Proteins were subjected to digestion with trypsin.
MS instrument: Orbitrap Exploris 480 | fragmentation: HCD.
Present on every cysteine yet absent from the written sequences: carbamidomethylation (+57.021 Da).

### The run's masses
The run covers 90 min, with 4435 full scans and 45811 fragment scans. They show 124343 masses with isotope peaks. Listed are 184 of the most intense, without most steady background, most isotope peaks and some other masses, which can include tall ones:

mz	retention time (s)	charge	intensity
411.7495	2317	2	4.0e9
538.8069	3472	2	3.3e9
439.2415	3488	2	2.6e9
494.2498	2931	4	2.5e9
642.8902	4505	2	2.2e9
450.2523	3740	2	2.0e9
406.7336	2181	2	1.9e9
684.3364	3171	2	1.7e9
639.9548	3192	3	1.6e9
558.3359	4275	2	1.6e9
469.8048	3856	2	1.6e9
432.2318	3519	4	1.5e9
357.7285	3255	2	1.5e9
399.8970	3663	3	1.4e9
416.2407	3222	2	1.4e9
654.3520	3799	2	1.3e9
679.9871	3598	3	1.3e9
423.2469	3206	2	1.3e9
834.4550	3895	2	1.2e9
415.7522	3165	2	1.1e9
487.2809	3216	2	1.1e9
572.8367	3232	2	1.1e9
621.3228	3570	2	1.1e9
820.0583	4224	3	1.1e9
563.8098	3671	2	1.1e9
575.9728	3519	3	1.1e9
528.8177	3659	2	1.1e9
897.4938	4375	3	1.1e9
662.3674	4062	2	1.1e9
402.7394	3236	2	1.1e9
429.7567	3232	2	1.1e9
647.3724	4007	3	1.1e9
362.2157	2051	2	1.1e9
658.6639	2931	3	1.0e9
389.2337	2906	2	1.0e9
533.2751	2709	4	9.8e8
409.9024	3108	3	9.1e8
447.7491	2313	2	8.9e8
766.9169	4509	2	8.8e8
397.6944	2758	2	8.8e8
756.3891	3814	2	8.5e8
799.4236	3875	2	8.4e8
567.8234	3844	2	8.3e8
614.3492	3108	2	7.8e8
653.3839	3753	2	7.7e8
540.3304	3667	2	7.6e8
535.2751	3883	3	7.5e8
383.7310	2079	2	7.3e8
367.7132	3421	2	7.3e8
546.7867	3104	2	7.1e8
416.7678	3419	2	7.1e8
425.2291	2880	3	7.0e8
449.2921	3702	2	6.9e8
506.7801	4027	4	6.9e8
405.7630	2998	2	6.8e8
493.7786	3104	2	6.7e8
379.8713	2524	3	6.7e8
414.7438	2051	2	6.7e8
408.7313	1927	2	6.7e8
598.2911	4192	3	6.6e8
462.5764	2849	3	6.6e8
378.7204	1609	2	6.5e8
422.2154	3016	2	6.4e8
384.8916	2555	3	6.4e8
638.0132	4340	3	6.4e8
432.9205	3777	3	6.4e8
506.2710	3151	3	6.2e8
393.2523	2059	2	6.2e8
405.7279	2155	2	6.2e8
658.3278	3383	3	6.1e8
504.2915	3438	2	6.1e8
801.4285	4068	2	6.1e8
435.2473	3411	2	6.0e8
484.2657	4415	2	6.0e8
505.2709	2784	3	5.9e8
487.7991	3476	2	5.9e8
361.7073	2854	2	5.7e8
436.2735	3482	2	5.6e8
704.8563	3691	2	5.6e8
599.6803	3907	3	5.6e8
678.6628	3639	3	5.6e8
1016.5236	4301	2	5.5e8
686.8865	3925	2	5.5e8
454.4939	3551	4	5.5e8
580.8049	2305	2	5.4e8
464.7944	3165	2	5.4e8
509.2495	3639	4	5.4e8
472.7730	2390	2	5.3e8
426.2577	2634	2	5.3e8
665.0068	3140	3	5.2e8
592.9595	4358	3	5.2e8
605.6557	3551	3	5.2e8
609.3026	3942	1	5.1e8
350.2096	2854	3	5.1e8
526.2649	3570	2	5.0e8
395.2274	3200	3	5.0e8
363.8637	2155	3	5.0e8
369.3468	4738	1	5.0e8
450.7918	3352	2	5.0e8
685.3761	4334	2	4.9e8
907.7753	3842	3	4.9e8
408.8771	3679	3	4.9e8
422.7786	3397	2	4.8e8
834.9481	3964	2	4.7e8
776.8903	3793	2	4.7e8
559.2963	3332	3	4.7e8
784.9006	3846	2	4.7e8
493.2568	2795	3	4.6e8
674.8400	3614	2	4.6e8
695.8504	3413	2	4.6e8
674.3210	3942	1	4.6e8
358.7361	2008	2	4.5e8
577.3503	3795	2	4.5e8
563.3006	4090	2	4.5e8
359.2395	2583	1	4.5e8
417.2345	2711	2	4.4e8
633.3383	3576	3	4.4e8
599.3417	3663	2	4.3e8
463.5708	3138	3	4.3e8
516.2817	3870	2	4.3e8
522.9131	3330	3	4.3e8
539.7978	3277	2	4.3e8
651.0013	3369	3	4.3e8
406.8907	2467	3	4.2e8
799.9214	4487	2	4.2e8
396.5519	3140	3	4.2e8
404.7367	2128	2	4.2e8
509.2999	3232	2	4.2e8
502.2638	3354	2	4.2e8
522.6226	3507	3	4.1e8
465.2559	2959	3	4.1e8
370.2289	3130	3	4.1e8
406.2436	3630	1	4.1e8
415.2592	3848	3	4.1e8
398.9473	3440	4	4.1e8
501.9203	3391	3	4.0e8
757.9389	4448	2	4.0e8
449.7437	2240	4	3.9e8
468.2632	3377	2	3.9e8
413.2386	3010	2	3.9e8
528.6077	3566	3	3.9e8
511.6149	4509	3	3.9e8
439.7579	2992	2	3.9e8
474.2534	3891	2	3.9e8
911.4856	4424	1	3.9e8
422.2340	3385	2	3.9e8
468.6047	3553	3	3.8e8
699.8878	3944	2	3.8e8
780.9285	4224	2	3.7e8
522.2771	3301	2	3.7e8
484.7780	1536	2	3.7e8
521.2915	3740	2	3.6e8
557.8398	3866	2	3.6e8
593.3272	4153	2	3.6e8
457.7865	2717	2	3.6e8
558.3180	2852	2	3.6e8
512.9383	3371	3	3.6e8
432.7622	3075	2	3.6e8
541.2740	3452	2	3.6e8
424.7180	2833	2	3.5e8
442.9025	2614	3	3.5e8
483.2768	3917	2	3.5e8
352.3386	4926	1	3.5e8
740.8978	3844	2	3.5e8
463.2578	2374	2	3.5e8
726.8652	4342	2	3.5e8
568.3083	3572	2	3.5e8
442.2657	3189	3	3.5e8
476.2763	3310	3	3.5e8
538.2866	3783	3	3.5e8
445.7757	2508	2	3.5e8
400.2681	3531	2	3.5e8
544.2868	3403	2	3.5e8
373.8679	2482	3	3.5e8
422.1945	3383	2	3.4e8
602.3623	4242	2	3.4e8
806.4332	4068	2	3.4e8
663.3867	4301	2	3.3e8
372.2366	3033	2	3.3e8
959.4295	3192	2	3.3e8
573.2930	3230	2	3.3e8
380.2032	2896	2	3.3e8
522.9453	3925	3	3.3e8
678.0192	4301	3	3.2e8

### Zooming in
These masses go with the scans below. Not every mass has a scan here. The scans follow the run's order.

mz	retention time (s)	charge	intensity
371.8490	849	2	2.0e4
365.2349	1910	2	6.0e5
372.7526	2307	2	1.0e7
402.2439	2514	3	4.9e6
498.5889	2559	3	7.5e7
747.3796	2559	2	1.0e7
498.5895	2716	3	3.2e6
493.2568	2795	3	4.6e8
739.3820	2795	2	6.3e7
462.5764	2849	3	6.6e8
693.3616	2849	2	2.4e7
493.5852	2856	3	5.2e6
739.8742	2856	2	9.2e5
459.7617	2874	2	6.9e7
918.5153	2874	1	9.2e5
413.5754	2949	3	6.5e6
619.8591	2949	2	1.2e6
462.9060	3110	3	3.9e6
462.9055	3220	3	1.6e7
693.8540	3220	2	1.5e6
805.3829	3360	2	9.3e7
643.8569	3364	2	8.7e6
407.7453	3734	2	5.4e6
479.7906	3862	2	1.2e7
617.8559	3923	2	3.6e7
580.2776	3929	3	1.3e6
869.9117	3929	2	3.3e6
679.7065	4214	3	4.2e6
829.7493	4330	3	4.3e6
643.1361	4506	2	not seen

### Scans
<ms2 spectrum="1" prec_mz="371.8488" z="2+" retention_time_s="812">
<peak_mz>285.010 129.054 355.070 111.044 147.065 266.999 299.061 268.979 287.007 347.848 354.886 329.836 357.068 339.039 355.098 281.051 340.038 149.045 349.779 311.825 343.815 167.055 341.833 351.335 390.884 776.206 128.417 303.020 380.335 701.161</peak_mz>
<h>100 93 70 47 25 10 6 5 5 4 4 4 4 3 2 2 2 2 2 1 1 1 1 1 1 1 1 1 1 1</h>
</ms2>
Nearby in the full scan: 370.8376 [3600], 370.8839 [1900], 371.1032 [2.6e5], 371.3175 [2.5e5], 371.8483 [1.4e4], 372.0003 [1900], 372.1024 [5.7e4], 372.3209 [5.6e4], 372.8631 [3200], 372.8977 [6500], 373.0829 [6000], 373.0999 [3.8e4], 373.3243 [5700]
Fragment annotation: -
Interpretation: unknown

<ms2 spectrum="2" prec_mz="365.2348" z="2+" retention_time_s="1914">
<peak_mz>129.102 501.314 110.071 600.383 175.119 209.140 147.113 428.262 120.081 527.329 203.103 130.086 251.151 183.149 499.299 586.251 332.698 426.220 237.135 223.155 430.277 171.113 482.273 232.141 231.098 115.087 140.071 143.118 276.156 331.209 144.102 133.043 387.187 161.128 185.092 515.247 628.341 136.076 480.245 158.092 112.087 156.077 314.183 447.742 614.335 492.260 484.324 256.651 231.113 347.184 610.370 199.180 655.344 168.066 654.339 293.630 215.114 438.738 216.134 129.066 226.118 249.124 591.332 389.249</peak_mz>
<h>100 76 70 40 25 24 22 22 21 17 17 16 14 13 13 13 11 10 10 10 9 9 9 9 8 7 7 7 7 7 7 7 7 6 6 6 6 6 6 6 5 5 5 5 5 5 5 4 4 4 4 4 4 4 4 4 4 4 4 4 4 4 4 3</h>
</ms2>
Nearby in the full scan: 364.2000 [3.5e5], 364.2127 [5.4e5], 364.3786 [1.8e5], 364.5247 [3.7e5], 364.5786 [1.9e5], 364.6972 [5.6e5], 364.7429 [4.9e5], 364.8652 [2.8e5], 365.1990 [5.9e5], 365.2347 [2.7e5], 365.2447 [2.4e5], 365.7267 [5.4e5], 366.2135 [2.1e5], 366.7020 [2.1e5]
Fragment annotation: -
Interpretation: unassigned

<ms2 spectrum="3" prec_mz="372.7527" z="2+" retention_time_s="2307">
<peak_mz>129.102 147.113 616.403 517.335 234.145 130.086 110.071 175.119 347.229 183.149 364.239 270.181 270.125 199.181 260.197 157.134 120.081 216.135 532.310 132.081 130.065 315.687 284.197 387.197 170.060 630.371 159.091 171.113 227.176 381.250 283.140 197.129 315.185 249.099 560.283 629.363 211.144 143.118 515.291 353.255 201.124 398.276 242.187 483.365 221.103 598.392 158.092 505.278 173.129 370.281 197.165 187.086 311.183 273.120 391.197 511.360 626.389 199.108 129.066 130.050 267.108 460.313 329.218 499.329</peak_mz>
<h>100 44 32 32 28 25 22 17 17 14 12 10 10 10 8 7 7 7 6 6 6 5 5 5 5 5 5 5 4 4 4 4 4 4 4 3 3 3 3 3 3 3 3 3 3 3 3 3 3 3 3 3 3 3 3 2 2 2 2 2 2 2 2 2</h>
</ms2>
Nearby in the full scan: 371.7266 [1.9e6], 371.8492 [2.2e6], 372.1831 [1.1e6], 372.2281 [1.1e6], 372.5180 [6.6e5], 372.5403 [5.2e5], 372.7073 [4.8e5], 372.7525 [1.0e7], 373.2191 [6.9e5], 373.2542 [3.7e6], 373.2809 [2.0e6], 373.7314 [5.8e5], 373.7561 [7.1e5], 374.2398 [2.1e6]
Fragment annotation: 129.102 -> y1-H2O | 147.113 -> y1 | 616.403 -> y6 | 517.335 -> y5 | 234.145 -> y2 | 130.086 -> y1-NH3 | 347.229 -> y3 | 364.239 -> p-NH3(2+) | 270.181 -> VGI internal | 216.135 -> y2-H2O | 284.197 -> GIL internal | 381.250 -> b4-NH3 | 211.144 -> b2-NH3 | 398.276 -> b4 | 483.365 -> a5 | 598.392 -> b6 | 370.281 -> a4 | 511.360 -> b5 | 460.313 -> y4 | 329.218 -> y3-H2O | 499.329 -> y5-H2O
Interpretation: KVGILSK
Assignment confidence: 99%

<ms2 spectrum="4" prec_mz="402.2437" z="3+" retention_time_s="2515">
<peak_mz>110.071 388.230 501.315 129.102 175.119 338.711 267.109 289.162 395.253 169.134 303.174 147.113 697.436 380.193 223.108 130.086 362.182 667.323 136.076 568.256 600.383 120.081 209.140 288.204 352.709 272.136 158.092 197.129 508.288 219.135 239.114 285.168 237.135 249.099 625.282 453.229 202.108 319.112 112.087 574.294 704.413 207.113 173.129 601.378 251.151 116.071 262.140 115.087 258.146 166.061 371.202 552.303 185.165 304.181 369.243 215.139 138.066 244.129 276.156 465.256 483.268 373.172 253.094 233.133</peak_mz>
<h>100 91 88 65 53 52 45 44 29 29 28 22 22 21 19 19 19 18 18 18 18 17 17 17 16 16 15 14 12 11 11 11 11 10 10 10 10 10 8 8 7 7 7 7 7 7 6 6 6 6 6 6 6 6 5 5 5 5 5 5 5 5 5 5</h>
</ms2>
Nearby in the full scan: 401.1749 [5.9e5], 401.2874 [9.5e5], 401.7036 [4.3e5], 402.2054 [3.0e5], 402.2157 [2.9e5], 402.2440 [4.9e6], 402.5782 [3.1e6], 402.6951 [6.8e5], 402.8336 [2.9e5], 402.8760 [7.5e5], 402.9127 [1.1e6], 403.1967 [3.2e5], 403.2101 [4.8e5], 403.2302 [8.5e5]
Fragment annotation: 110.071 -> immonium H | 388.230 -> y4 | 501.315 -> y5 | 175.119 -> y1 | 267.109 -> b2 | 289.162 -> y3 | 169.134 -> PV-CO internal | 303.174 -> b5(2+) | 697.436 -> y7 | 380.193 -> b3 | 362.182 -> b3-H2O | 600.383 -> y6 | 352.709 -> b6(2+) | 272.136 -> y3-NH3 | 158.092 -> y1-NH3 | 197.129 -> PV internal | 508.288 -> b4 | 239.114 -> a2 | 249.099 -> b2-H2O | 112.087 -> immonium R-NH3 | 704.413 -> b6 | 371.202 -> y4-NH3
Interpretation: HEIKPVIVGGR
Assignment confidence: 99%

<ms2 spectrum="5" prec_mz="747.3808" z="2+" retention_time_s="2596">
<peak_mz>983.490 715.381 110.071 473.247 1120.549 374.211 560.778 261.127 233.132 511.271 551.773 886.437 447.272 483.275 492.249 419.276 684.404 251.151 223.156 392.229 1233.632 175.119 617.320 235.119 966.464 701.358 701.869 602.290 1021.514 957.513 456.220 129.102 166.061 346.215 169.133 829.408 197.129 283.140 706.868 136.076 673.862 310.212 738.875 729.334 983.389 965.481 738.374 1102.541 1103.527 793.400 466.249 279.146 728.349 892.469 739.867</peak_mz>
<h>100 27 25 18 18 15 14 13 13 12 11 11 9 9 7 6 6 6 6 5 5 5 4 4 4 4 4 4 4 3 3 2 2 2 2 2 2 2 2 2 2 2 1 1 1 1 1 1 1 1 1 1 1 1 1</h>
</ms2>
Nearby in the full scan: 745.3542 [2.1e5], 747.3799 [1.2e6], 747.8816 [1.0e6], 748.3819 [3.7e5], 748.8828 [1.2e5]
Fragment annotation: 983.490 -> y9 | 715.381 -> p-CH4SO(2+) | 110.071 -> immonium H | 473.247 -> y4 | 1120.549 -> y10 | 374.211 -> b3 | 560.778 -> y10(2+) | 261.127 -> b2 | 233.132 -> a2 | 511.271 -> b4 | 551.773 -> y10-H2O(2+) | 886.437 -> y8 | 447.272 -> b4-CH4SO | 483.275 -> a4 | 492.249 -> y9(2+) | 251.151 -> IH internal | 223.156 -> IH-CO internal | 1233.632 -> y11 | 175.119 -> y1 | 617.320 -> y11(2+) | 235.119 -> HP internal | 966.464 -> y9-NH3 | 701.358 -> y6 | 602.290 -> y5 | 1021.514 -> b9 | 957.513 -> b9-CH4SO | 456.220 -> y4-NH3 | 346.215 -> a3 | 829.408 -> y7 | 197.129 -> b2-CH4SO | 283.140 -> PGQ internal | 673.862 -> y12(2+) | 310.212 -> b3-CH4SO | 738.875 -> p-H2O(2+) iso1 | 965.481 -> y9-H2O | 738.374 -> p-H2O(2+) | 1102.541 -> y10-H2O | 1103.527 -> y10-NH3 | 793.400 -> b7 | 892.469 -> b8
Interpretation: M(+15.99)IIHPGQVEPSNR
Assignment confidence: 99%

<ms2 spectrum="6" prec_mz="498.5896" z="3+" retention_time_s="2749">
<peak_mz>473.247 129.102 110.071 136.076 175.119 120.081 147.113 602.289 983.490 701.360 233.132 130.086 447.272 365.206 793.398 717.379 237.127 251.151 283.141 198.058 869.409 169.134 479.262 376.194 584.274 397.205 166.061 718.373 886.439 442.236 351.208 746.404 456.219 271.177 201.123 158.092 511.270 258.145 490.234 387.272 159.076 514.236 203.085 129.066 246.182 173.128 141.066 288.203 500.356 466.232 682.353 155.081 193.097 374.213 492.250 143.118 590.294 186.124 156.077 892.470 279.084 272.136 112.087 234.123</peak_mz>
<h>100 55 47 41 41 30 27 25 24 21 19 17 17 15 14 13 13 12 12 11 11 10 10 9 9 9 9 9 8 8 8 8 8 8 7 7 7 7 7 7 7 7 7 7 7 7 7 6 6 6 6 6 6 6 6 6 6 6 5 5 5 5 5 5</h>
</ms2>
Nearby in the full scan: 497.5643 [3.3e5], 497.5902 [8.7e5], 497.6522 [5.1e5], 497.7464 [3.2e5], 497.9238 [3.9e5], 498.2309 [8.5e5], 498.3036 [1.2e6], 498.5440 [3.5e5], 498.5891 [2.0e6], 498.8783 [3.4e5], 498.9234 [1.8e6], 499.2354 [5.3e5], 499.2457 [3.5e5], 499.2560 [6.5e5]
The same neutral mass as scan 5, at another charge, but 3 min later. Recurring here: that scan's b8, y1, y4, y5, y6, y8, y9 and y9(2+).
Fragment annotation: 473.247 -> y4 | 110.071 -> immonium H | 175.119 -> y1 | 602.289 -> y5 | 983.490 -> y9 | 701.360 -> y6 | 233.132 -> a2 | 447.272 -> b4-CH4SO | 793.398 -> b7 | 237.127 -> y4(2+) | 251.151 -> IH internal | 283.141 -> PGQ internal | 869.409 -> y8-NH3 | 376.194 -> y3 | 584.274 -> y5-H2O | 397.205 -> b7(2+) | 886.439 -> y8 | 456.219 -> y4-NH3 | 158.092 -> y1-NH3 | 511.270 -> b4 | 155.081 -> PG internal | 374.213 -> b3 | 492.250 -> y9(2+) | 892.470 -> b8 | 272.136 -> y2-NH3 | 112.087 -> immonium R-NH3
Interpretation: M(+15.99)IIHPGQVEPSNR
Assignment confidence: 99%

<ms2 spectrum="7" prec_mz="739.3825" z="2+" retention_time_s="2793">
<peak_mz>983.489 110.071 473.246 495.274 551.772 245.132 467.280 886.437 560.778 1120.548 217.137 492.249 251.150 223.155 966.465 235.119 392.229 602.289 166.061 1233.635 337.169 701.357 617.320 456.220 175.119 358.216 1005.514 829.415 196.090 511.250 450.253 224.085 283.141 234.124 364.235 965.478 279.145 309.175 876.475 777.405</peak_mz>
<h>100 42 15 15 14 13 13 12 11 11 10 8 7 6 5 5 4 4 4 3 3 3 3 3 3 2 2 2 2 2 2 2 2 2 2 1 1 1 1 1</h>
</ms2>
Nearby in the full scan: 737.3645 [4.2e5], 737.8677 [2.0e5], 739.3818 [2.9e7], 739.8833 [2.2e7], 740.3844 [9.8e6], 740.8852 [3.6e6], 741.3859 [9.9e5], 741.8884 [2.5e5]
Compared with scan 6, this peptide measures about 16.00 Da lighter. The peaks in common include that scan's y1, y4, y5, y6, y8, y9 and y9(2+). Moved by the same mass: that scan's b3 to 358.216, b4 to 495.274, b7 to 777.405, b8 to 876.475.
Fragment annotation: 983.489 -> y9 | 110.071 -> immonium H | 473.246 -> y4 | 495.274 -> b4 | 551.772 -> y10-H2O(2+) | 245.132 -> b2 | 467.280 -> a4 | 886.437 -> y8 | 560.778 -> y10(2+) | 1120.548 -> y10 | 217.137 -> a2 | 492.249 -> y9(2+) | 251.150 -> IH internal | 223.155 -> IH-CO internal | 966.465 -> y9-NH3 | 235.119 -> HP internal | 602.289 -> y5 | 1233.635 -> y11 | 701.357 -> y6 | 617.320 -> y11(2+) | 456.220 -> y4-NH3 | 175.119 -> y1 | 358.216 -> b3 | 1005.514 -> b9 | 829.415 -> y7 | 511.250 -> PGQVE internal | 283.141 -> PGQ internal | 364.235 -> IIH internal | 965.478 -> y9-H2O | 876.475 -> b8 | 777.405 -> b7
Interpretation: MIIHPGQVEPSNR
Assignment confidence: 99%

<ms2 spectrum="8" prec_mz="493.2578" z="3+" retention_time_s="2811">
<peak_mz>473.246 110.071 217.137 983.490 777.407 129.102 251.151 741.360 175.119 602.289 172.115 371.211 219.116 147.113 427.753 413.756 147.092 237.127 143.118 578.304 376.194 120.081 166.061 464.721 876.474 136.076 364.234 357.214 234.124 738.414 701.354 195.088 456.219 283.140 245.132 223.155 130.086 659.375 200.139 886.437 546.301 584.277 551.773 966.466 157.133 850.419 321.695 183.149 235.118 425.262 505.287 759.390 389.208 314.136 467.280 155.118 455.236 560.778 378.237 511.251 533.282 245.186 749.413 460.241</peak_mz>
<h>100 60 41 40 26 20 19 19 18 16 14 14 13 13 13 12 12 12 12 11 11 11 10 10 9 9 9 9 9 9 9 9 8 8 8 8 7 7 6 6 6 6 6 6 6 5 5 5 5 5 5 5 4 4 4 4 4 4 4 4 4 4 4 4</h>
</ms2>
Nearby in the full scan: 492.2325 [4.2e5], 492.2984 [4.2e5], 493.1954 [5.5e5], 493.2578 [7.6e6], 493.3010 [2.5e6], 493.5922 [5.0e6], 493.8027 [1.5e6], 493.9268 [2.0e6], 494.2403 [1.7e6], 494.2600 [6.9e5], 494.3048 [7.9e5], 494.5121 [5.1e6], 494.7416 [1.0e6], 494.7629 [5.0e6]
Same neutral mass as scan 7, in a different charge state and at about the same time. Shared peaks include that scan's b8, y1, y4, y5, y6, y8, y9 and y10(2+).
Fragment annotation: 473.246 -> y4 | 110.071 -> immonium H | 217.137 -> a2 | 983.490 -> y9 | 777.407 -> b7 | 251.151 -> IH internal | 175.119 -> y1 | 602.289 -> y5 | 237.127 -> y4(2+) | 376.194 -> y3 | 876.474 -> b8 | 364.234 -> IIH internal | 701.354 -> y6 | 456.219 -> y4-NH3 | 283.140 -> PGQ internal | 245.132 -> b2 | 223.155 -> IH-CO internal | 886.437 -> y8 | 584.277 -> y5-H2O | 551.773 -> y10-H2O(2+) | 966.466 -> y9-NH3 | 235.118 -> HP internal | 759.390 -> b7-H2O | 389.208 -> b7(2+) | 314.136 -> EPS internal | 455.236 -> y4-H2O | 560.778 -> y10(2+) | 511.251 -> PGQVE internal | 749.413 -> a7
Interpretation: MIIHPGQVEPSNR
Assignment confidence: 99%

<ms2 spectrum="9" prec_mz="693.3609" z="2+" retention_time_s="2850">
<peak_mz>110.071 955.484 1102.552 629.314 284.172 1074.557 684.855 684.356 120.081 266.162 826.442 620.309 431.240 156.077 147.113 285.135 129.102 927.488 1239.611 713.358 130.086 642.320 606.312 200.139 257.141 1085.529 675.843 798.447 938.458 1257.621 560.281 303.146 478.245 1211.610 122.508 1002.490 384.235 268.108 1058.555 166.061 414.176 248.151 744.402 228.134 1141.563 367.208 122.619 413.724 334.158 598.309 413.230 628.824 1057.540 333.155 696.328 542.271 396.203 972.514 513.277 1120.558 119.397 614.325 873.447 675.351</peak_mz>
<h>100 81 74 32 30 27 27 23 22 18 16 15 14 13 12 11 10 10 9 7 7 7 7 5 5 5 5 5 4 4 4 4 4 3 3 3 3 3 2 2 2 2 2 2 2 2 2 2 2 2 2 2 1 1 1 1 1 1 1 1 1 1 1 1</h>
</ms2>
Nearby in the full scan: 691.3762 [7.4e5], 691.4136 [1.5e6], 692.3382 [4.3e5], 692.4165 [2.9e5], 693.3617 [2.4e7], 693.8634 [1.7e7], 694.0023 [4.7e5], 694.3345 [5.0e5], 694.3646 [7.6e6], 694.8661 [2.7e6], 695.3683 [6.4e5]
Fragment annotation: 110.071 -> immonium H | 955.484 -> b8 | 1102.552 -> b9 | 284.172 -> y2 | 1074.557 -> a9 | 684.855 -> p-NH3(2+) | 684.356 -> p-H2O(2+) | 120.081 -> immonium F | 266.162 -> y2-H2O | 826.442 -> b7 | 620.309 -> b10(2+) | 431.240 -> y3 | 147.113 -> y1 | 285.135 -> FH internal | 129.102 -> y1-H2O | 927.488 -> a8 | 1239.611 -> b10 | 713.358 -> b6 | 130.086 -> y1-NH3 | 642.320 -> b5 | 200.139 -> a2 | 257.141 -> FH-CO internal | 1085.529 -> b9-NH3 | 798.447 -> a7 | 938.458 -> b8-NH3 | 560.281 -> y4 | 478.245 -> b8(2+) | 1211.610 -> a10 | 1002.490 -> y8 | 384.235 -> b3 | 414.176 -> EFH internal | 744.402 -> y6 | 228.134 -> b2 | 1141.563 -> y9-NH3 | 367.208 -> b3-NH3 | 413.724 -> b7(2+) | 413.230 -> y3-H2O | 696.328 -> b6-NH3 | 542.271 -> y4-H2O | 513.277 -> b4 | 614.325 -> a5 | 873.447 -> y7
Interpretation: NLREEALEFHK
Assignment confidence: 99%

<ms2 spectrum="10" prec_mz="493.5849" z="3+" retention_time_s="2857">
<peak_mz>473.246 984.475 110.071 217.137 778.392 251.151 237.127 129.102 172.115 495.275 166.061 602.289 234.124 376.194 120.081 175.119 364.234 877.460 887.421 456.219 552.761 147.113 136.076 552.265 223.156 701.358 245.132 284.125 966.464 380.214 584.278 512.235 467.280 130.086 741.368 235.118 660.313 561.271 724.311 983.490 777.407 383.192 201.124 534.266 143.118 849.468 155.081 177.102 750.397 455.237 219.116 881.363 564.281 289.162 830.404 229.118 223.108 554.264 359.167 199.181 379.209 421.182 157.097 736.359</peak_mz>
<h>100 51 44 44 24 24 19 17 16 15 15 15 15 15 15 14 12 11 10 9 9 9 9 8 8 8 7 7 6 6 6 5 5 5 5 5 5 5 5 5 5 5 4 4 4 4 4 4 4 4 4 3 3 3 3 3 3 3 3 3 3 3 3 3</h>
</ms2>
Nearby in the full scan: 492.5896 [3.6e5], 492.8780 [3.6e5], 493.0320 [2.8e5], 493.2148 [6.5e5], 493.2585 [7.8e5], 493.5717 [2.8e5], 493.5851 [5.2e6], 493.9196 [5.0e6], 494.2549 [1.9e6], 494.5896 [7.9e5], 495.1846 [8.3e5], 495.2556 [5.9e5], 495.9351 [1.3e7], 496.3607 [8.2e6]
Compared with scan 8, the neutral mass is about 0.98 Da heavier. Recurring here: scan 8's b2, y1, y3, y4, y4(2+), y5 and y6. Moved by the same mass, divided by the ion's charge: that scan's b7 to 778.392, b8 to 877.460, y8 to 887.421, y9 to 984.475, y10(2+) to 561.271.
Fragment annotation: 473.246 -> y4 | 984.475 -> y9 | 110.071 -> immonium H | 217.137 -> a2 | 778.392 -> b7 | 251.151 -> IH internal | 237.127 -> y4(2+) | 495.275 -> b4 | 602.289 -> y5 | 376.194 -> y3 | 175.119 -> y1 | 364.234 -> IIH internal | 877.460 -> b8 | 887.421 -> y8 | 456.219 -> y4-NH3 | 552.761 -> y10-NH3(2+) | 552.265 -> y10-H2O(2+) | 223.156 -> IH-CO internal | 701.358 -> y6 | 245.132 -> b2 | 284.125 -> PGQ(+0.98) internal | 966.464 -> y9-H2O | 584.278 -> y5-H2O | 512.235 -> PGQ(+0.98)VE internal | 467.280 -> a4 | 235.118 -> HP internal | 561.271 -> y10(2+) | 383.192 -> PGQ(+0.98)V internal | 201.124 -> Q(+0.98)V-CO internal | 849.468 -> a8 | 155.081 -> PG internal | 750.397 -> a7 | 455.237 -> y4-H2O | 289.162 -> y2 | 830.404 -> y7 | 229.118 -> Q(+0.98)V internal | 359.167 -> y3-NH3 | 421.182 -> HPGQ(+0.98) internal
Interpretation: MIIHPGQ(+0.98)VEPSNR
Assignment confidence: 99%

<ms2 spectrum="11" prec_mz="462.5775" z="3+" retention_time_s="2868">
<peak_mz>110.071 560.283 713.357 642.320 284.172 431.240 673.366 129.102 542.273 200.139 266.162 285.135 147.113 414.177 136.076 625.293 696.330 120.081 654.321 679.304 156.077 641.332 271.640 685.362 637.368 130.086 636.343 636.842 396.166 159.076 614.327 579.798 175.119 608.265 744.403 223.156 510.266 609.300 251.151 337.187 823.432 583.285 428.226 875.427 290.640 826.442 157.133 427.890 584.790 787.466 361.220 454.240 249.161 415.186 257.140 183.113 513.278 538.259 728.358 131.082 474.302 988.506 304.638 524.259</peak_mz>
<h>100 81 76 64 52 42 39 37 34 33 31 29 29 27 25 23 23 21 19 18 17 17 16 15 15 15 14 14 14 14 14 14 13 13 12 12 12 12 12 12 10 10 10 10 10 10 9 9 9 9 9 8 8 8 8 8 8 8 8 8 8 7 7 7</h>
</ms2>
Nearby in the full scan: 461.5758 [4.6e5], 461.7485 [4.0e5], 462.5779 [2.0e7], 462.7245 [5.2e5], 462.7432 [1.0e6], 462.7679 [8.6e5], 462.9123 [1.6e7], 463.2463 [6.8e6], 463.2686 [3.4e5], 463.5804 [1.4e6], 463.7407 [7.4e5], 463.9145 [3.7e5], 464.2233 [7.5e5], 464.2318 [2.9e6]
The same neutral mass as scan 9, at another charge and at about the same time. Recurring here: that scan's b5, b6, b7, y1, y2, y3, y4 and y6.
Fragment annotation: 110.071 -> immonium H | 560.283 -> y4 | 713.357 -> b6 | 642.320 -> b5 | 284.172 -> y2 | 431.240 -> y3 | 673.366 -> y5 | 129.102 -> y1-H2O | 542.273 -> y4-H2O | 200.139 -> a2 | 266.162 -> y2-H2O | 285.135 -> FH internal | 147.113 -> y1 | 414.177 -> EFH internal | 625.293 -> b5-NH3 | 696.330 -> b6-NH3 | 120.081 -> immonium F | 271.640 -> y4-H2O(2+) | 685.362 -> a6 | 130.086 -> y1-NH3 | 636.343 -> y10(2+) | 636.842 -> y10(2+) iso1 | 396.166 -> EFH-H2O internal | 614.327 -> a5 | 579.798 -> y9(2+) | 744.403 -> y6 | 337.187 -> y5(2+) | 428.226 -> y7-H2O(2+) | 826.442 -> b7 | 257.140 -> b4(2+) | 513.278 -> b4
Interpretation: NLREEALEFHK
Assignment confidence: 99%

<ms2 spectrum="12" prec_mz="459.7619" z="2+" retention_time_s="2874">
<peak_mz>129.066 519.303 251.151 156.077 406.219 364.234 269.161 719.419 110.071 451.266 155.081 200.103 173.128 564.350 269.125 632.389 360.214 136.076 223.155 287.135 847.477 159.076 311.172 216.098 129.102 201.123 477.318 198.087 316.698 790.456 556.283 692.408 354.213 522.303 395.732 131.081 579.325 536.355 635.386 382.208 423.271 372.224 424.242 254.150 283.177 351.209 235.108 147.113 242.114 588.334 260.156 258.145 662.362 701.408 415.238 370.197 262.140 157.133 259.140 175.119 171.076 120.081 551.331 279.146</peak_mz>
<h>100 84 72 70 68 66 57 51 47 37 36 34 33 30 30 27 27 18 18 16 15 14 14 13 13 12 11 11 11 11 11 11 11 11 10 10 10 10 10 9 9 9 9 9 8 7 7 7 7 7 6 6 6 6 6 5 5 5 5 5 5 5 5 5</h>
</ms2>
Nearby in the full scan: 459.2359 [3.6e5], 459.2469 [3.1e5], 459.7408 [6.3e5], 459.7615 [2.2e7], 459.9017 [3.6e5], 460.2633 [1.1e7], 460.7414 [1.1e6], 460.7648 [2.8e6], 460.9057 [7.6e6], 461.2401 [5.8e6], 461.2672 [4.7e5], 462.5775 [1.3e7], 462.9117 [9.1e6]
Fragment annotation: 129.066 -> b2 | 519.303 -> y4 | 251.151 -> y2-H2O | 156.077 -> y1 | 406.219 -> y3 | 364.234 -> IIH internal | 269.161 -> y2 | 719.419 -> y6 | 110.071 -> immonium H | 451.266 -> SIIH internal | 200.103 -> b3 | 173.128 -> SI-CO internal | 269.125 -> b4-H2O | 632.389 -> y5 | 360.214 -> y6(2+) | 287.135 -> b4 | 847.477 -> y8 | 159.076 -> AS internal | 216.098 -> GAS internal | 201.123 -> SI internal | 477.318 -> IIHL internal | 198.087 -> GAS-H2O internal | 316.698 -> y5(2+) | 790.456 -> y7 | 395.732 -> y7(2+) | 131.081 -> AS-CO internal | 382.208 -> b5-H2O | 424.242 -> y8(2+) | 351.209 -> y6-H2O(2+) | 260.156 -> y4(2+) | 701.408 -> y6-H2O | 415.238 -> y8-H2O(2+) | 259.140 -> a4
Interpretation: AGASIIHLH
Assignment confidence: 99%

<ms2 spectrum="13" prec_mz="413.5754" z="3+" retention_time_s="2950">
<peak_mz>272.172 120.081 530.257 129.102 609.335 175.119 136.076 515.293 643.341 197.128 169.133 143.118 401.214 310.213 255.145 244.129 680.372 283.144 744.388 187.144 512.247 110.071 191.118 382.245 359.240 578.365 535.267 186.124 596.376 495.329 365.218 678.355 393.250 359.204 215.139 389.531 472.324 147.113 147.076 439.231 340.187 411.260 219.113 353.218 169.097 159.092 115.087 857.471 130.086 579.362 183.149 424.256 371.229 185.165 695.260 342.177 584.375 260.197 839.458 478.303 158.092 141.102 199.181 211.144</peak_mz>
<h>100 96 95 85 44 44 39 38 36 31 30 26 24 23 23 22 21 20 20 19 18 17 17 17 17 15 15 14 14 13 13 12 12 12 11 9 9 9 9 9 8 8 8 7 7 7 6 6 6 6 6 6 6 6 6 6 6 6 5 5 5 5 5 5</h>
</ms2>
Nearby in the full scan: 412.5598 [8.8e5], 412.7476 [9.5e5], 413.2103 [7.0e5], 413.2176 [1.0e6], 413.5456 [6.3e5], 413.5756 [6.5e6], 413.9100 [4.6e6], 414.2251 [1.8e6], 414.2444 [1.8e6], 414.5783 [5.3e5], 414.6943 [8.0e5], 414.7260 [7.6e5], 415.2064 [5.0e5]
Fragment annotation: 272.172 -> y2 | 530.257 -> y4 | 175.119 -> y1 | 643.341 -> y5 | 401.214 -> y3 | 310.213 -> PVL internal | 255.145 -> y2-NH3 | 744.388 -> y6 | 512.247 -> y4-H2O | 382.245 -> b4 | 578.365 -> b6-H2O | 186.124 -> b2 | 596.376 -> b6 | 495.329 -> b5 | 365.218 -> b4-NH3 | 411.260 -> PVLT internal | 169.097 -> b2-NH3 | 857.471 -> y7 | 839.458 -> y7-H2O | 478.303 -> b5-NH3 | 158.092 -> y1-NH3
Interpretation: GKPVLTIEEPR
Assignment confidence: 98%

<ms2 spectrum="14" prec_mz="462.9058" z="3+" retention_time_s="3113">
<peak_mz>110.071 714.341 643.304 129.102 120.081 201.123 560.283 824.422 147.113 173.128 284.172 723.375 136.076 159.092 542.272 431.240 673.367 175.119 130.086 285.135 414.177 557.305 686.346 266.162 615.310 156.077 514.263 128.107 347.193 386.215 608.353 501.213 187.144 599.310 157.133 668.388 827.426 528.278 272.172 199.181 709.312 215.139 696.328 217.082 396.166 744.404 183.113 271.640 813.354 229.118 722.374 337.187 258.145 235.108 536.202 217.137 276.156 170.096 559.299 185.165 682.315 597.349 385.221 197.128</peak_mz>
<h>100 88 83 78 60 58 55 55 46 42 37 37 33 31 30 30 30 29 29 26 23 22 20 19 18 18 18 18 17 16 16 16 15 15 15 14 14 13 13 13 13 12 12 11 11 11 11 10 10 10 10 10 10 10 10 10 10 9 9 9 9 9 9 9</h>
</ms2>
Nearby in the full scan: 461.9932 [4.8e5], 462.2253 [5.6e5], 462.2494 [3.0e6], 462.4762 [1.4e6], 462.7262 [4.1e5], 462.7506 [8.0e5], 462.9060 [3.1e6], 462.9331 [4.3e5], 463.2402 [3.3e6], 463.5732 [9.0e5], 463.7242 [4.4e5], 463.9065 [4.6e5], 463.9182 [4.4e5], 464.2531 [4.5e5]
Against scan 11, this peptide measures about 0.98 Da heavier. Recurring here: that scan's y1, y2, y3, y4, y5, y5(2+) and y6. Moved by the same mass: scan 11's b4 to 514.263, b5 to 643.304, b6 to 714.341, b7 to 827.426.
Fragment annotation: 110.071 -> immonium H | 714.341 -> b6 | 643.304 -> b5 | 129.102 -> y1-H2O | 120.081 -> immonium F | 201.123 -> a2 | 560.283 -> y4 | 147.113 -> y1 | 284.172 -> y2 | 542.272 -> y4-H2O | 431.240 -> y3 | 673.367 -> y5 | 130.086 -> y1-NH3 | 285.135 -> FH internal | 414.177 -> EFH internal | 686.346 -> a6 | 266.162 -> y2-H2O | 615.310 -> a5 | 514.263 -> b4 | 827.426 -> b7 | 528.278 -> LREE internal | 696.328 -> b6-H2O | 396.166 -> EFH-H2O internal | 744.404 -> y6 | 271.640 -> y4-H2O(2+) | 229.118 -> b2 | 337.187 -> y5(2+) | 385.221 -> b3
Interpretation: N(+0.98)LREEALEFHK
Assignment confidence: 98%

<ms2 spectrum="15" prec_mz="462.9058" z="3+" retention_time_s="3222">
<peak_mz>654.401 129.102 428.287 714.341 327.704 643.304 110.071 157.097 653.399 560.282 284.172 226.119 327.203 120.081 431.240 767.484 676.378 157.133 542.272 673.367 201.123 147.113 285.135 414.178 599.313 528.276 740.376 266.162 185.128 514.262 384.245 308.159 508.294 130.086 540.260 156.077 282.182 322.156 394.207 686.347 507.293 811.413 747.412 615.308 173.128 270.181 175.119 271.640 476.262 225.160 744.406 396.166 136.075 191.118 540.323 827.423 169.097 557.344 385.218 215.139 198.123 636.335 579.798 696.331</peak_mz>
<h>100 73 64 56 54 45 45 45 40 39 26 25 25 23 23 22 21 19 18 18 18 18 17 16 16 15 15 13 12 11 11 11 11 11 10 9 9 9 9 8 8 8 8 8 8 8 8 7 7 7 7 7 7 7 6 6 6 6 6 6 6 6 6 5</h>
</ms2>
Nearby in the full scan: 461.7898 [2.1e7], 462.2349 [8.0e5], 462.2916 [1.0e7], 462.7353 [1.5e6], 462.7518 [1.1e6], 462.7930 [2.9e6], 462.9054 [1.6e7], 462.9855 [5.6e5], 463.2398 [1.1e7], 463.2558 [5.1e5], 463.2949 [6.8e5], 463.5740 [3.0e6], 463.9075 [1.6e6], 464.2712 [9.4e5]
The same precursor as scan 14, but 2 min later. Shared peaks include that scan's b6, b7, y1, y2, y3, y4, y5 and y6.
Fragment annotation: 129.102 -> y1-H2O | 714.341 -> b6 | 643.304 -> b5 | 110.071 -> immonium H | 560.282 -> y4 | 284.172 -> y2 | 120.081 -> immonium F | 431.240 -> y3 | 542.272 -> y4-H2O | 673.367 -> y5 | 201.123 -> a2 | 147.113 -> y1 | 414.178 -> EFH internal | 528.276 -> LREE internal | 266.162 -> y2-H2O | 514.262 -> b4 | 130.086 -> y1-NH3 | 322.156 -> b5(2+) | 686.347 -> a6 | 615.308 -> a5 | 271.640 -> y4-H2O(2+) | 744.406 -> y6 | 396.166 -> EFH-H2O internal | 827.423 -> b7 | 385.218 -> b3 | 636.335 -> y10(2+) | 579.798 -> y9(2+) | 696.331 -> b6-H2O
Interpretation: N(+0.98)LREEALEFHK
Assignment confidence: 99%

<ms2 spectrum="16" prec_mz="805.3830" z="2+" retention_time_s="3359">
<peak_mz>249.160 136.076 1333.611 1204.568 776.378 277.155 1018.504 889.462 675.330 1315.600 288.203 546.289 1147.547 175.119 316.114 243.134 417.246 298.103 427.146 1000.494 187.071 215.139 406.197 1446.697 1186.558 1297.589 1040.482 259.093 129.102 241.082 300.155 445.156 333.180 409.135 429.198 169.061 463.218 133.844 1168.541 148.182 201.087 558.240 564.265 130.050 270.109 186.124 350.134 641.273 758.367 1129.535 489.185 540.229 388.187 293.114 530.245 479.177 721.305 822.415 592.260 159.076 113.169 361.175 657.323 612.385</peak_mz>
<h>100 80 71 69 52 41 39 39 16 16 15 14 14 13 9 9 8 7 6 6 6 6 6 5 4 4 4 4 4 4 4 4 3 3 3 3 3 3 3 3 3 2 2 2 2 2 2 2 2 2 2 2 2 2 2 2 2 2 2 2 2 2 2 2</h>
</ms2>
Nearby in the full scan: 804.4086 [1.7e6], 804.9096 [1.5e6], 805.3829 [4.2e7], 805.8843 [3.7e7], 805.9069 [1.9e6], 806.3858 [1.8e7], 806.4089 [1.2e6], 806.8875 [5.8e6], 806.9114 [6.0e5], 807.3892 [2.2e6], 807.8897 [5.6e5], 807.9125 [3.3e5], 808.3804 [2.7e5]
Fragment annotation: 249.160 -> a2 | 136.076 -> immonium Y | 1333.611 -> y11 | 1204.568 -> y10 | 776.378 -> y6 | 277.155 -> b2 | 1018.504 -> y8 | 889.462 -> y7 | 675.330 -> y5 | 1315.600 -> y11-H2O | 288.203 -> y2 | 546.289 -> y4 | 1147.547 -> y9 | 175.119 -> y1 | 316.114 -> EGE internal | 243.134 -> LE internal | 417.246 -> y3 | 298.103 -> EGE-H2O internal | 1000.494 -> y8-H2O | 187.071 -> EG internal | 215.139 -> LT internal | 406.197 -> b3 | 1446.697 -> y12 | 1186.558 -> y10-H2O | 259.093 -> EE internal | 241.082 -> EE-H2O internal | 300.155 -> LEG internal | 445.156 -> EGEE internal | 429.198 -> LEGE internal | 169.061 -> EG-H2O internal | 463.218 -> b4 | 564.265 -> a5 | 758.367 -> y6-H2O | 1129.535 -> y9-H2O | 489.185 -> TEEE internal | 388.187 -> b3-H2O | 721.305 -> b6 | 592.260 -> b5 | 159.076 -> EG-CO internal | 657.323 -> y5-H2O
Interpretation: YLEGEELTEEEIR
Assignment confidence: 99%

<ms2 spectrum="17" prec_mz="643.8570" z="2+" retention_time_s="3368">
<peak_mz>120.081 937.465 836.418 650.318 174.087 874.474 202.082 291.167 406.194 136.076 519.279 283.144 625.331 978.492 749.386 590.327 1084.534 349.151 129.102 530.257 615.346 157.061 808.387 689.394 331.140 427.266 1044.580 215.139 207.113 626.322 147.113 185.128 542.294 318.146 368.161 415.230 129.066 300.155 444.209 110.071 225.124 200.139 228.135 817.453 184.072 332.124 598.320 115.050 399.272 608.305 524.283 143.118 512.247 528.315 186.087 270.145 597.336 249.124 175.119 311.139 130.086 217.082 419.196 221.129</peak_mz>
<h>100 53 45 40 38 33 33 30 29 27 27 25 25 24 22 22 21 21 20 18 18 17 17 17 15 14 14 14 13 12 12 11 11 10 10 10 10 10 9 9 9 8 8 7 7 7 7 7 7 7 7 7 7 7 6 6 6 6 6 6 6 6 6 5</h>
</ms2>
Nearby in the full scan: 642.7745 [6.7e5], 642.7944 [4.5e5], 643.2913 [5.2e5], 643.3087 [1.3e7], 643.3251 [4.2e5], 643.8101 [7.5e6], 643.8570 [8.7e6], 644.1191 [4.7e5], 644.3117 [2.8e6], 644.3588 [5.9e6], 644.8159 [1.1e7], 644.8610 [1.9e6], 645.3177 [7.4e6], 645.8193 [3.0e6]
Fragment annotation: 874.474 -> y9 | 590.327 -> y6 | 689.394 -> y7 | 1044.580 -> y11 | 215.139 -> a2 | 300.155 -> b3 | 225.124 -> b2-H2O | 817.453 -> y8 | 598.320 -> b6 | 175.119 -> y1
Interpretation: ELGLGQVATVSGR
Assignment confidence: 99%
Likely co-fragmented peptide: NSFTSVMIDGSK (2+, m/z 643.31): 147.113 -> y1 | 202.082 -> b2 | 291.167 -> y3 | 349.151 -> b3 | 406.194 -> y4 | 519.279 -> y5 | 650.318 -> y6 | 749.386 -> y7 | 836.418 -> y8 | 937.465 -> y9 | 1084.534 -> y10

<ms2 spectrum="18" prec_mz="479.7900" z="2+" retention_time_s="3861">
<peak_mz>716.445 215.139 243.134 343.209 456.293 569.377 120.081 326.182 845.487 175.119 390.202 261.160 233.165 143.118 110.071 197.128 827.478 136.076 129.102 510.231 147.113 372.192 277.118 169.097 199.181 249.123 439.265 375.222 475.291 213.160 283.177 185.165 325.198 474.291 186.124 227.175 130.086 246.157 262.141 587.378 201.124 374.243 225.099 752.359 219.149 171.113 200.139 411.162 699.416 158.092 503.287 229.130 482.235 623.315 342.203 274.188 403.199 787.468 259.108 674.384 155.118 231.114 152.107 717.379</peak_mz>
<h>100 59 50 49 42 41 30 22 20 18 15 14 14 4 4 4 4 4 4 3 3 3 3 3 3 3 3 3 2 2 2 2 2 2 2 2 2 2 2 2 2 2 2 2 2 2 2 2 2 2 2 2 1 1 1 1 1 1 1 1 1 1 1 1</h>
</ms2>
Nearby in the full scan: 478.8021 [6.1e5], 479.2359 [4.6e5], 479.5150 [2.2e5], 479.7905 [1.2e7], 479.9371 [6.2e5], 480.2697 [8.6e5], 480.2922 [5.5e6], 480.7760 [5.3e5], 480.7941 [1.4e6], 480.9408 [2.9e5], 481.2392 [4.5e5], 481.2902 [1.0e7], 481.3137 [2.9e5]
Fragment annotation: 716.445 -> y6 | 215.139 -> a2 | 243.134 -> b2 | 343.209 -> y3 | 456.293 -> y4 | 569.377 -> y5 | 120.081 -> immonium F | 326.182 -> y3-NH3 | 845.487 -> y7 | 175.119 -> y1 | 390.202 -> b3 | 261.160 -> FL internal | 233.165 -> FL-CO internal | 827.478 -> y7-H2O | 372.192 -> b3-H2O | 277.118 -> EF internal | 169.097 -> PA internal | 199.181 -> LI-CO internal | 249.123 -> EF-CO internal | 439.265 -> y4-NH3 | 475.291 -> a4 | 325.198 -> y3-H2O | 227.175 -> LI internal | 246.157 -> y2 | 374.243 -> FLI internal | 699.416 -> y6-NH3 | 158.092 -> y1-NH3 | 503.287 -> b4 | 229.130 -> y2-NH3 | 259.108 -> EF-H2O internal
Interpretation: LEFLIPAR
Assignment confidence: 99%

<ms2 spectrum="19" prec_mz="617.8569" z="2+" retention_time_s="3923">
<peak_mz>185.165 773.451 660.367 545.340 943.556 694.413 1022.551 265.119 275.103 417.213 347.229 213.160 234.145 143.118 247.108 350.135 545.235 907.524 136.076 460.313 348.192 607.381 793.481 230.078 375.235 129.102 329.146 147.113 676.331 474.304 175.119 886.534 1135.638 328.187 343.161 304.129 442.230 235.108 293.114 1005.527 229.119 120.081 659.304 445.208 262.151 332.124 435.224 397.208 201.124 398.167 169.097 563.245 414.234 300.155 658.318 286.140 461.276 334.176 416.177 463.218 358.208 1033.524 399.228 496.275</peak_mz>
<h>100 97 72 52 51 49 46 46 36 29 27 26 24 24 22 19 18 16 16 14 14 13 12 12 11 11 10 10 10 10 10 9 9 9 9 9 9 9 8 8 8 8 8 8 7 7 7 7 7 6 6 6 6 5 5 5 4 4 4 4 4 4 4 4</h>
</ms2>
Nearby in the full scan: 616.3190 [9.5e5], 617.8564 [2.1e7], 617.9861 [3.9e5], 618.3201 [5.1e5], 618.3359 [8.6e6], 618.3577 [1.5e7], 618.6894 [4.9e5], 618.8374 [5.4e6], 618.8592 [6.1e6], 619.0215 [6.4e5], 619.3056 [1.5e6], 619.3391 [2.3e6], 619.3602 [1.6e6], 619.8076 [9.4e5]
Fragment annotation: 185.165 -> a2 | 694.413 -> y6 | 1022.551 -> y9 | 347.229 -> y3 | 213.160 -> b2 | 234.145 -> y2 | 907.524 -> y8 | 460.313 -> y4 | 348.192 -> SFI internal | 607.381 -> y5 | 793.481 -> y7 | 129.102 -> y1-H2O | 329.146 -> DNV internal | 147.113 -> y1 | 1135.638 -> y10 | 328.187 -> b3 | 343.161 -> LDN internal | 442.230 -> b4 | 1005.527 -> y9-NH3 | 120.081 -> immonium F | 414.234 -> a4 | 461.276 -> SFIL internal | 334.176 -> VSF internal | 416.177 -> DNVS internal
Interpretation: VLDNVSFILSK
Assignment confidence: 99%
Likely co-fragmented peptide: EYGIIDAVISR (2+, m/z 618.34): 175.119 -> y1 | 262.151 -> y2 | 293.114 -> b2 | 350.135 -> b3 | 375.235 -> y3 | 463.218 -> b4 | 474.304 -> y4 | 545.340 -> y5 | 660.367 -> y6 | 773.451 -> y7 | 886.534 -> y8 | 943.556 -> y9

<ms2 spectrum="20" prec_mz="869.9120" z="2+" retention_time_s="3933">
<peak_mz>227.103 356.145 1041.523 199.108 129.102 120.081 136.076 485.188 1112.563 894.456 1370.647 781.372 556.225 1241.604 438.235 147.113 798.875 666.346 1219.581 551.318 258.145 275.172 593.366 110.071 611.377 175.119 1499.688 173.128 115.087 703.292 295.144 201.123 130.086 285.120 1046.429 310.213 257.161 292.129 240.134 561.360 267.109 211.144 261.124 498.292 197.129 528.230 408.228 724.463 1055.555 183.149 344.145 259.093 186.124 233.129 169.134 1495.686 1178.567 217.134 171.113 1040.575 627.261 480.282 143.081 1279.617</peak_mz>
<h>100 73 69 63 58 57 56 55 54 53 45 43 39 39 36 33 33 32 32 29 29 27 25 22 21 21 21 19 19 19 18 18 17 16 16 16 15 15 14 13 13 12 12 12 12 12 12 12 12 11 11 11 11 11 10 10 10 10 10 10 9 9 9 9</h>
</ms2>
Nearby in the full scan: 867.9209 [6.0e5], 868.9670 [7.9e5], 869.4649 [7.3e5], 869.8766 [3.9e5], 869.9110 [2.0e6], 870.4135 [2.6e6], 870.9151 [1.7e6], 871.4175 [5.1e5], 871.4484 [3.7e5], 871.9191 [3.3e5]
Fragment annotation: 227.103 -> PE internal | 356.145 -> PEE internal | 1041.523 -> y8 | 199.108 -> PE-CO internal | 129.102 -> y1-H2O | 120.081 -> immonium F | 136.076 -> immonium Y | 485.188 -> PEEE internal | 1112.563 -> y9 | 894.456 -> y7 | 1370.647 -> y11 | 781.372 -> y6 | 556.225 -> PEEEA internal | 1241.604 -> y10 | 438.235 -> y3 | 147.113 -> y1 | 798.875 -> y13(2+) | 666.346 -> y5 | 551.318 -> y4 | 258.145 -> y2-NH3 | 275.172 -> y2 | 1499.688 -> y12 | 115.087 -> a2 | 703.292 -> PEEEAF internal | 130.086 -> y1-NH3 | 257.161 -> y2-H2O | 292.129 -> YQ internal | 240.134 -> b3 | 344.145 -> LDD internal | 259.093 -> EE internal | 627.261 -> b6 | 143.081 -> b2
Interpretation: AAPEEEAFLDDLYQK
Assignment confidence: 99%

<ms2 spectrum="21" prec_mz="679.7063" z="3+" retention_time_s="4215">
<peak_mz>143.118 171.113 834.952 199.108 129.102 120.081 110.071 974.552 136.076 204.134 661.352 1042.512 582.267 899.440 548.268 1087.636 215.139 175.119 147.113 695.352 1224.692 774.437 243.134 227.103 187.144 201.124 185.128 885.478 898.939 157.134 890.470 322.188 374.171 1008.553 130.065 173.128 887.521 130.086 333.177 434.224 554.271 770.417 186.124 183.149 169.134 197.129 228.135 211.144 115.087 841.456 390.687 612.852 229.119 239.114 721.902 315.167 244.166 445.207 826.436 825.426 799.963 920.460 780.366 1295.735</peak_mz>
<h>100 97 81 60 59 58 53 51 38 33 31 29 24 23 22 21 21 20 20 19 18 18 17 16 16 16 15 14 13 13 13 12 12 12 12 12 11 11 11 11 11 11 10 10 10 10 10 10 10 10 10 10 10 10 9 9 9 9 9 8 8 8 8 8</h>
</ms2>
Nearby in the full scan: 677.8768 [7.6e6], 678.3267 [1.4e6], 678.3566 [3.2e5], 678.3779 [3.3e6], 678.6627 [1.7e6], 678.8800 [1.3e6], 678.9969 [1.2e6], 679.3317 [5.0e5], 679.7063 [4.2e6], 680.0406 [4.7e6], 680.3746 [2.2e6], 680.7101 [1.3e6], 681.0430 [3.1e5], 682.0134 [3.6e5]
Fragment annotation: 143.118 -> a2 | 171.113 -> b2 | 834.952 -> y15(2+) | 199.108 -> PT internal | 129.102 -> y1-H2O | 120.081 -> immonium F | 110.071 -> immonium H | 974.552 -> y9 | 204.134 -> y2 | 661.352 -> y6 | 582.267 -> PEFAH internal | 548.268 -> y5 | 1087.636 -> y10 | 147.113 -> y1 | 695.352 -> PEFAHI internal | 1224.692 -> y11 | 774.437 -> y7 | 227.103 -> PE internal | 201.124 -> IS internal | 885.478 -> y16(2+) | 322.188 -> AHI internal | 374.171 -> PEF internal | 173.128 -> IS-CO internal | 887.521 -> y8 | 130.086 -> y1-NH3 | 333.177 -> y3 | 434.224 -> y4 | 186.124 -> y2-H2O | 183.149 -> LP-CO internal | 228.135 -> LN internal | 211.144 -> LP internal | 612.852 -> y11(2+) | 721.902 -> y13(2+) | 315.167 -> y3-H2O | 445.207 -> PEFA internal | 826.436 -> y15-NH3(2+) | 1295.735 -> y12
Interpretation: GLPTPEFAHISLILNTEGK
Assignment confidence: 99%

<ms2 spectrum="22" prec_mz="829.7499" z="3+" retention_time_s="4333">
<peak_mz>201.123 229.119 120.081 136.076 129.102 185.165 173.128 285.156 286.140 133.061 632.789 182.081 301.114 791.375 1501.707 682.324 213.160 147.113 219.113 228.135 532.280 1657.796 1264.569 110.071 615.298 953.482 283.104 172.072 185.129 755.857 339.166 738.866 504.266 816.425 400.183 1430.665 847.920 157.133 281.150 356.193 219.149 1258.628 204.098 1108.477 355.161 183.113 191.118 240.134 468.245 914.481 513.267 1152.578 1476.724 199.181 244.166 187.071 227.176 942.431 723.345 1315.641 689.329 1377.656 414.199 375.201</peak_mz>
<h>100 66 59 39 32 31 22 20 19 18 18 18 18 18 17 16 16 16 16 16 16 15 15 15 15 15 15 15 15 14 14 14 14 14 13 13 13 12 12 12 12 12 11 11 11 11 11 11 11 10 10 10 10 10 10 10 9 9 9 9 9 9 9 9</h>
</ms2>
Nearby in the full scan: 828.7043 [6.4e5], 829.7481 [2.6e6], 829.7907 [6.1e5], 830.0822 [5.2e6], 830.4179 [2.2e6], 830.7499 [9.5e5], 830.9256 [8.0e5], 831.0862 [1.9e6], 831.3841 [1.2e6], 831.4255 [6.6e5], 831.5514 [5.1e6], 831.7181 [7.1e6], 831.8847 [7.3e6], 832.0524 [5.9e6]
Fragment annotation: 201.123 -> a2 | 229.119 -> b2 | 120.081 -> immonium F | 136.076 -> immonium Y | 185.165 -> IV-CO internal | 285.156 -> GNL internal | 286.140 -> b3 | 182.081 -> y1 | 301.114 -> EGN internal | 1501.707 -> y13 | 213.160 -> IV internal | 219.113 -> AF internal | 228.135 -> NL internal | 1657.796 -> y15 | 110.071 -> immonium H | 953.482 -> y8 | 283.104 -> EGN-H2O internal | 172.072 -> GN internal | 185.129 -> LA internal | 816.425 -> y7 | 400.183 -> b4 | 1430.665 -> y12 | 157.133 -> LA-CO internal | 281.150 -> y2 | 356.193 -> GNLA internal | 191.118 -> AF-CO internal | 468.245 -> y8-H2O(2+) | 513.267 -> b5 | 1152.578 -> y10 | 187.071 -> EG internal | 1315.641 -> y11 | 414.199 -> EGNL internal | 375.201 -> AFVG internal
Interpretation: VEGNLAFVGVADYAQHHLGDIVY
Assignment confidence: 99%

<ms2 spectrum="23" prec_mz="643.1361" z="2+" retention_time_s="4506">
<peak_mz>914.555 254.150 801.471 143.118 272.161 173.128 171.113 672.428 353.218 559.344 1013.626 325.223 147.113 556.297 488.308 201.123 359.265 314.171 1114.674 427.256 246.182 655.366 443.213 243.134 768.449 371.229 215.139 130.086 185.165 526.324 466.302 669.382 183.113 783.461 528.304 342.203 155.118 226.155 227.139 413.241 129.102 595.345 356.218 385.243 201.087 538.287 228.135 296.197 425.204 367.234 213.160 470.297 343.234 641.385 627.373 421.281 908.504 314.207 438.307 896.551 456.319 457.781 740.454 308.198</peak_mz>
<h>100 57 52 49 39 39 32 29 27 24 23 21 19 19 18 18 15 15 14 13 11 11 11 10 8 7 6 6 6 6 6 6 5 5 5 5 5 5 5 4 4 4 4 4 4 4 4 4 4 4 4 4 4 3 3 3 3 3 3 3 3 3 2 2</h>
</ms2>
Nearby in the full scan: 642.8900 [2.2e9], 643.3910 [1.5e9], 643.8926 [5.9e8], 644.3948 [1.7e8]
Fragment annotation: -
Interpretation: none found
Several fragments fit a peptide of similar m/z: GLTVLELAELVK (2+, m/z 642.89): 147.113 -> y1 | 171.113 -> b2 | 246.182 -> y2 | 272.161 -> b3 | 359.265 -> y3 | 371.229 -> b4 | 488.308 -> y4 | 559.344 -> y5 | 672.428 -> y6 | 801.471 -> y7 | 914.555 -> y8 | 1013.626 -> y9 | 1114.674 -> y10

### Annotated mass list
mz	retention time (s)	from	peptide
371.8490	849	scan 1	unassigned
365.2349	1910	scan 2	unassigned
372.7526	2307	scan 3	KVGILSK
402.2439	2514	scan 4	HEIKPVIVGGR
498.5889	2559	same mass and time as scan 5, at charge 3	M(+15.99)IIHPGQVEPSNR
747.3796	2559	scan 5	M(+15.99)IIHPGQVEPSNR
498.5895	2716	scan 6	M(+15.99)IIHPGQVEPSNR
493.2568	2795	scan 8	MIIHPGQVEPSNR
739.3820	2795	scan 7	MIIHPGQVEPSNR
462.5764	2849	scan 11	NLREEALEFHK
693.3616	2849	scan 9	NLREEALEFHK
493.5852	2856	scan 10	MIIHPGQ(+0.98)VEPSNR
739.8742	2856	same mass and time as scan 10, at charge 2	MIIHPGQ(+0.98)VEPSNR
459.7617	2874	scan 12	AGASIIHLH
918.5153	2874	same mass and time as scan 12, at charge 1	AGASIIHLH
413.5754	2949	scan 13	GKPVLTIEEPR
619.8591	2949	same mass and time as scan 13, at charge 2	GKPVLTIEEPR
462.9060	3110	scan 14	N(+0.98)LREEALEFHK
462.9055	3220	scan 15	N(+0.98)LREEALEFHK
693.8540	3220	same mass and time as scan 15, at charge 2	N(+0.98)LREEALEFHK
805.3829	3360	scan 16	YLEGEELTEEEIR
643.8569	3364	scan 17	ELGLGQVATVSGR
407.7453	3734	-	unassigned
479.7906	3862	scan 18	LEFLIPAR
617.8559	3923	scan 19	VLDNVSFILSK
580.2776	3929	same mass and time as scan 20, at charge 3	AAPEEEAFLDDLYQK
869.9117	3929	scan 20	AAPEEEAFLDDLYQK
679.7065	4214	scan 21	GLPTPEFAHISLILNTEGK
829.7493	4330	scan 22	VEGNLAFVGVADYAQHHLGDIVY
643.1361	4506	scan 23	unassigned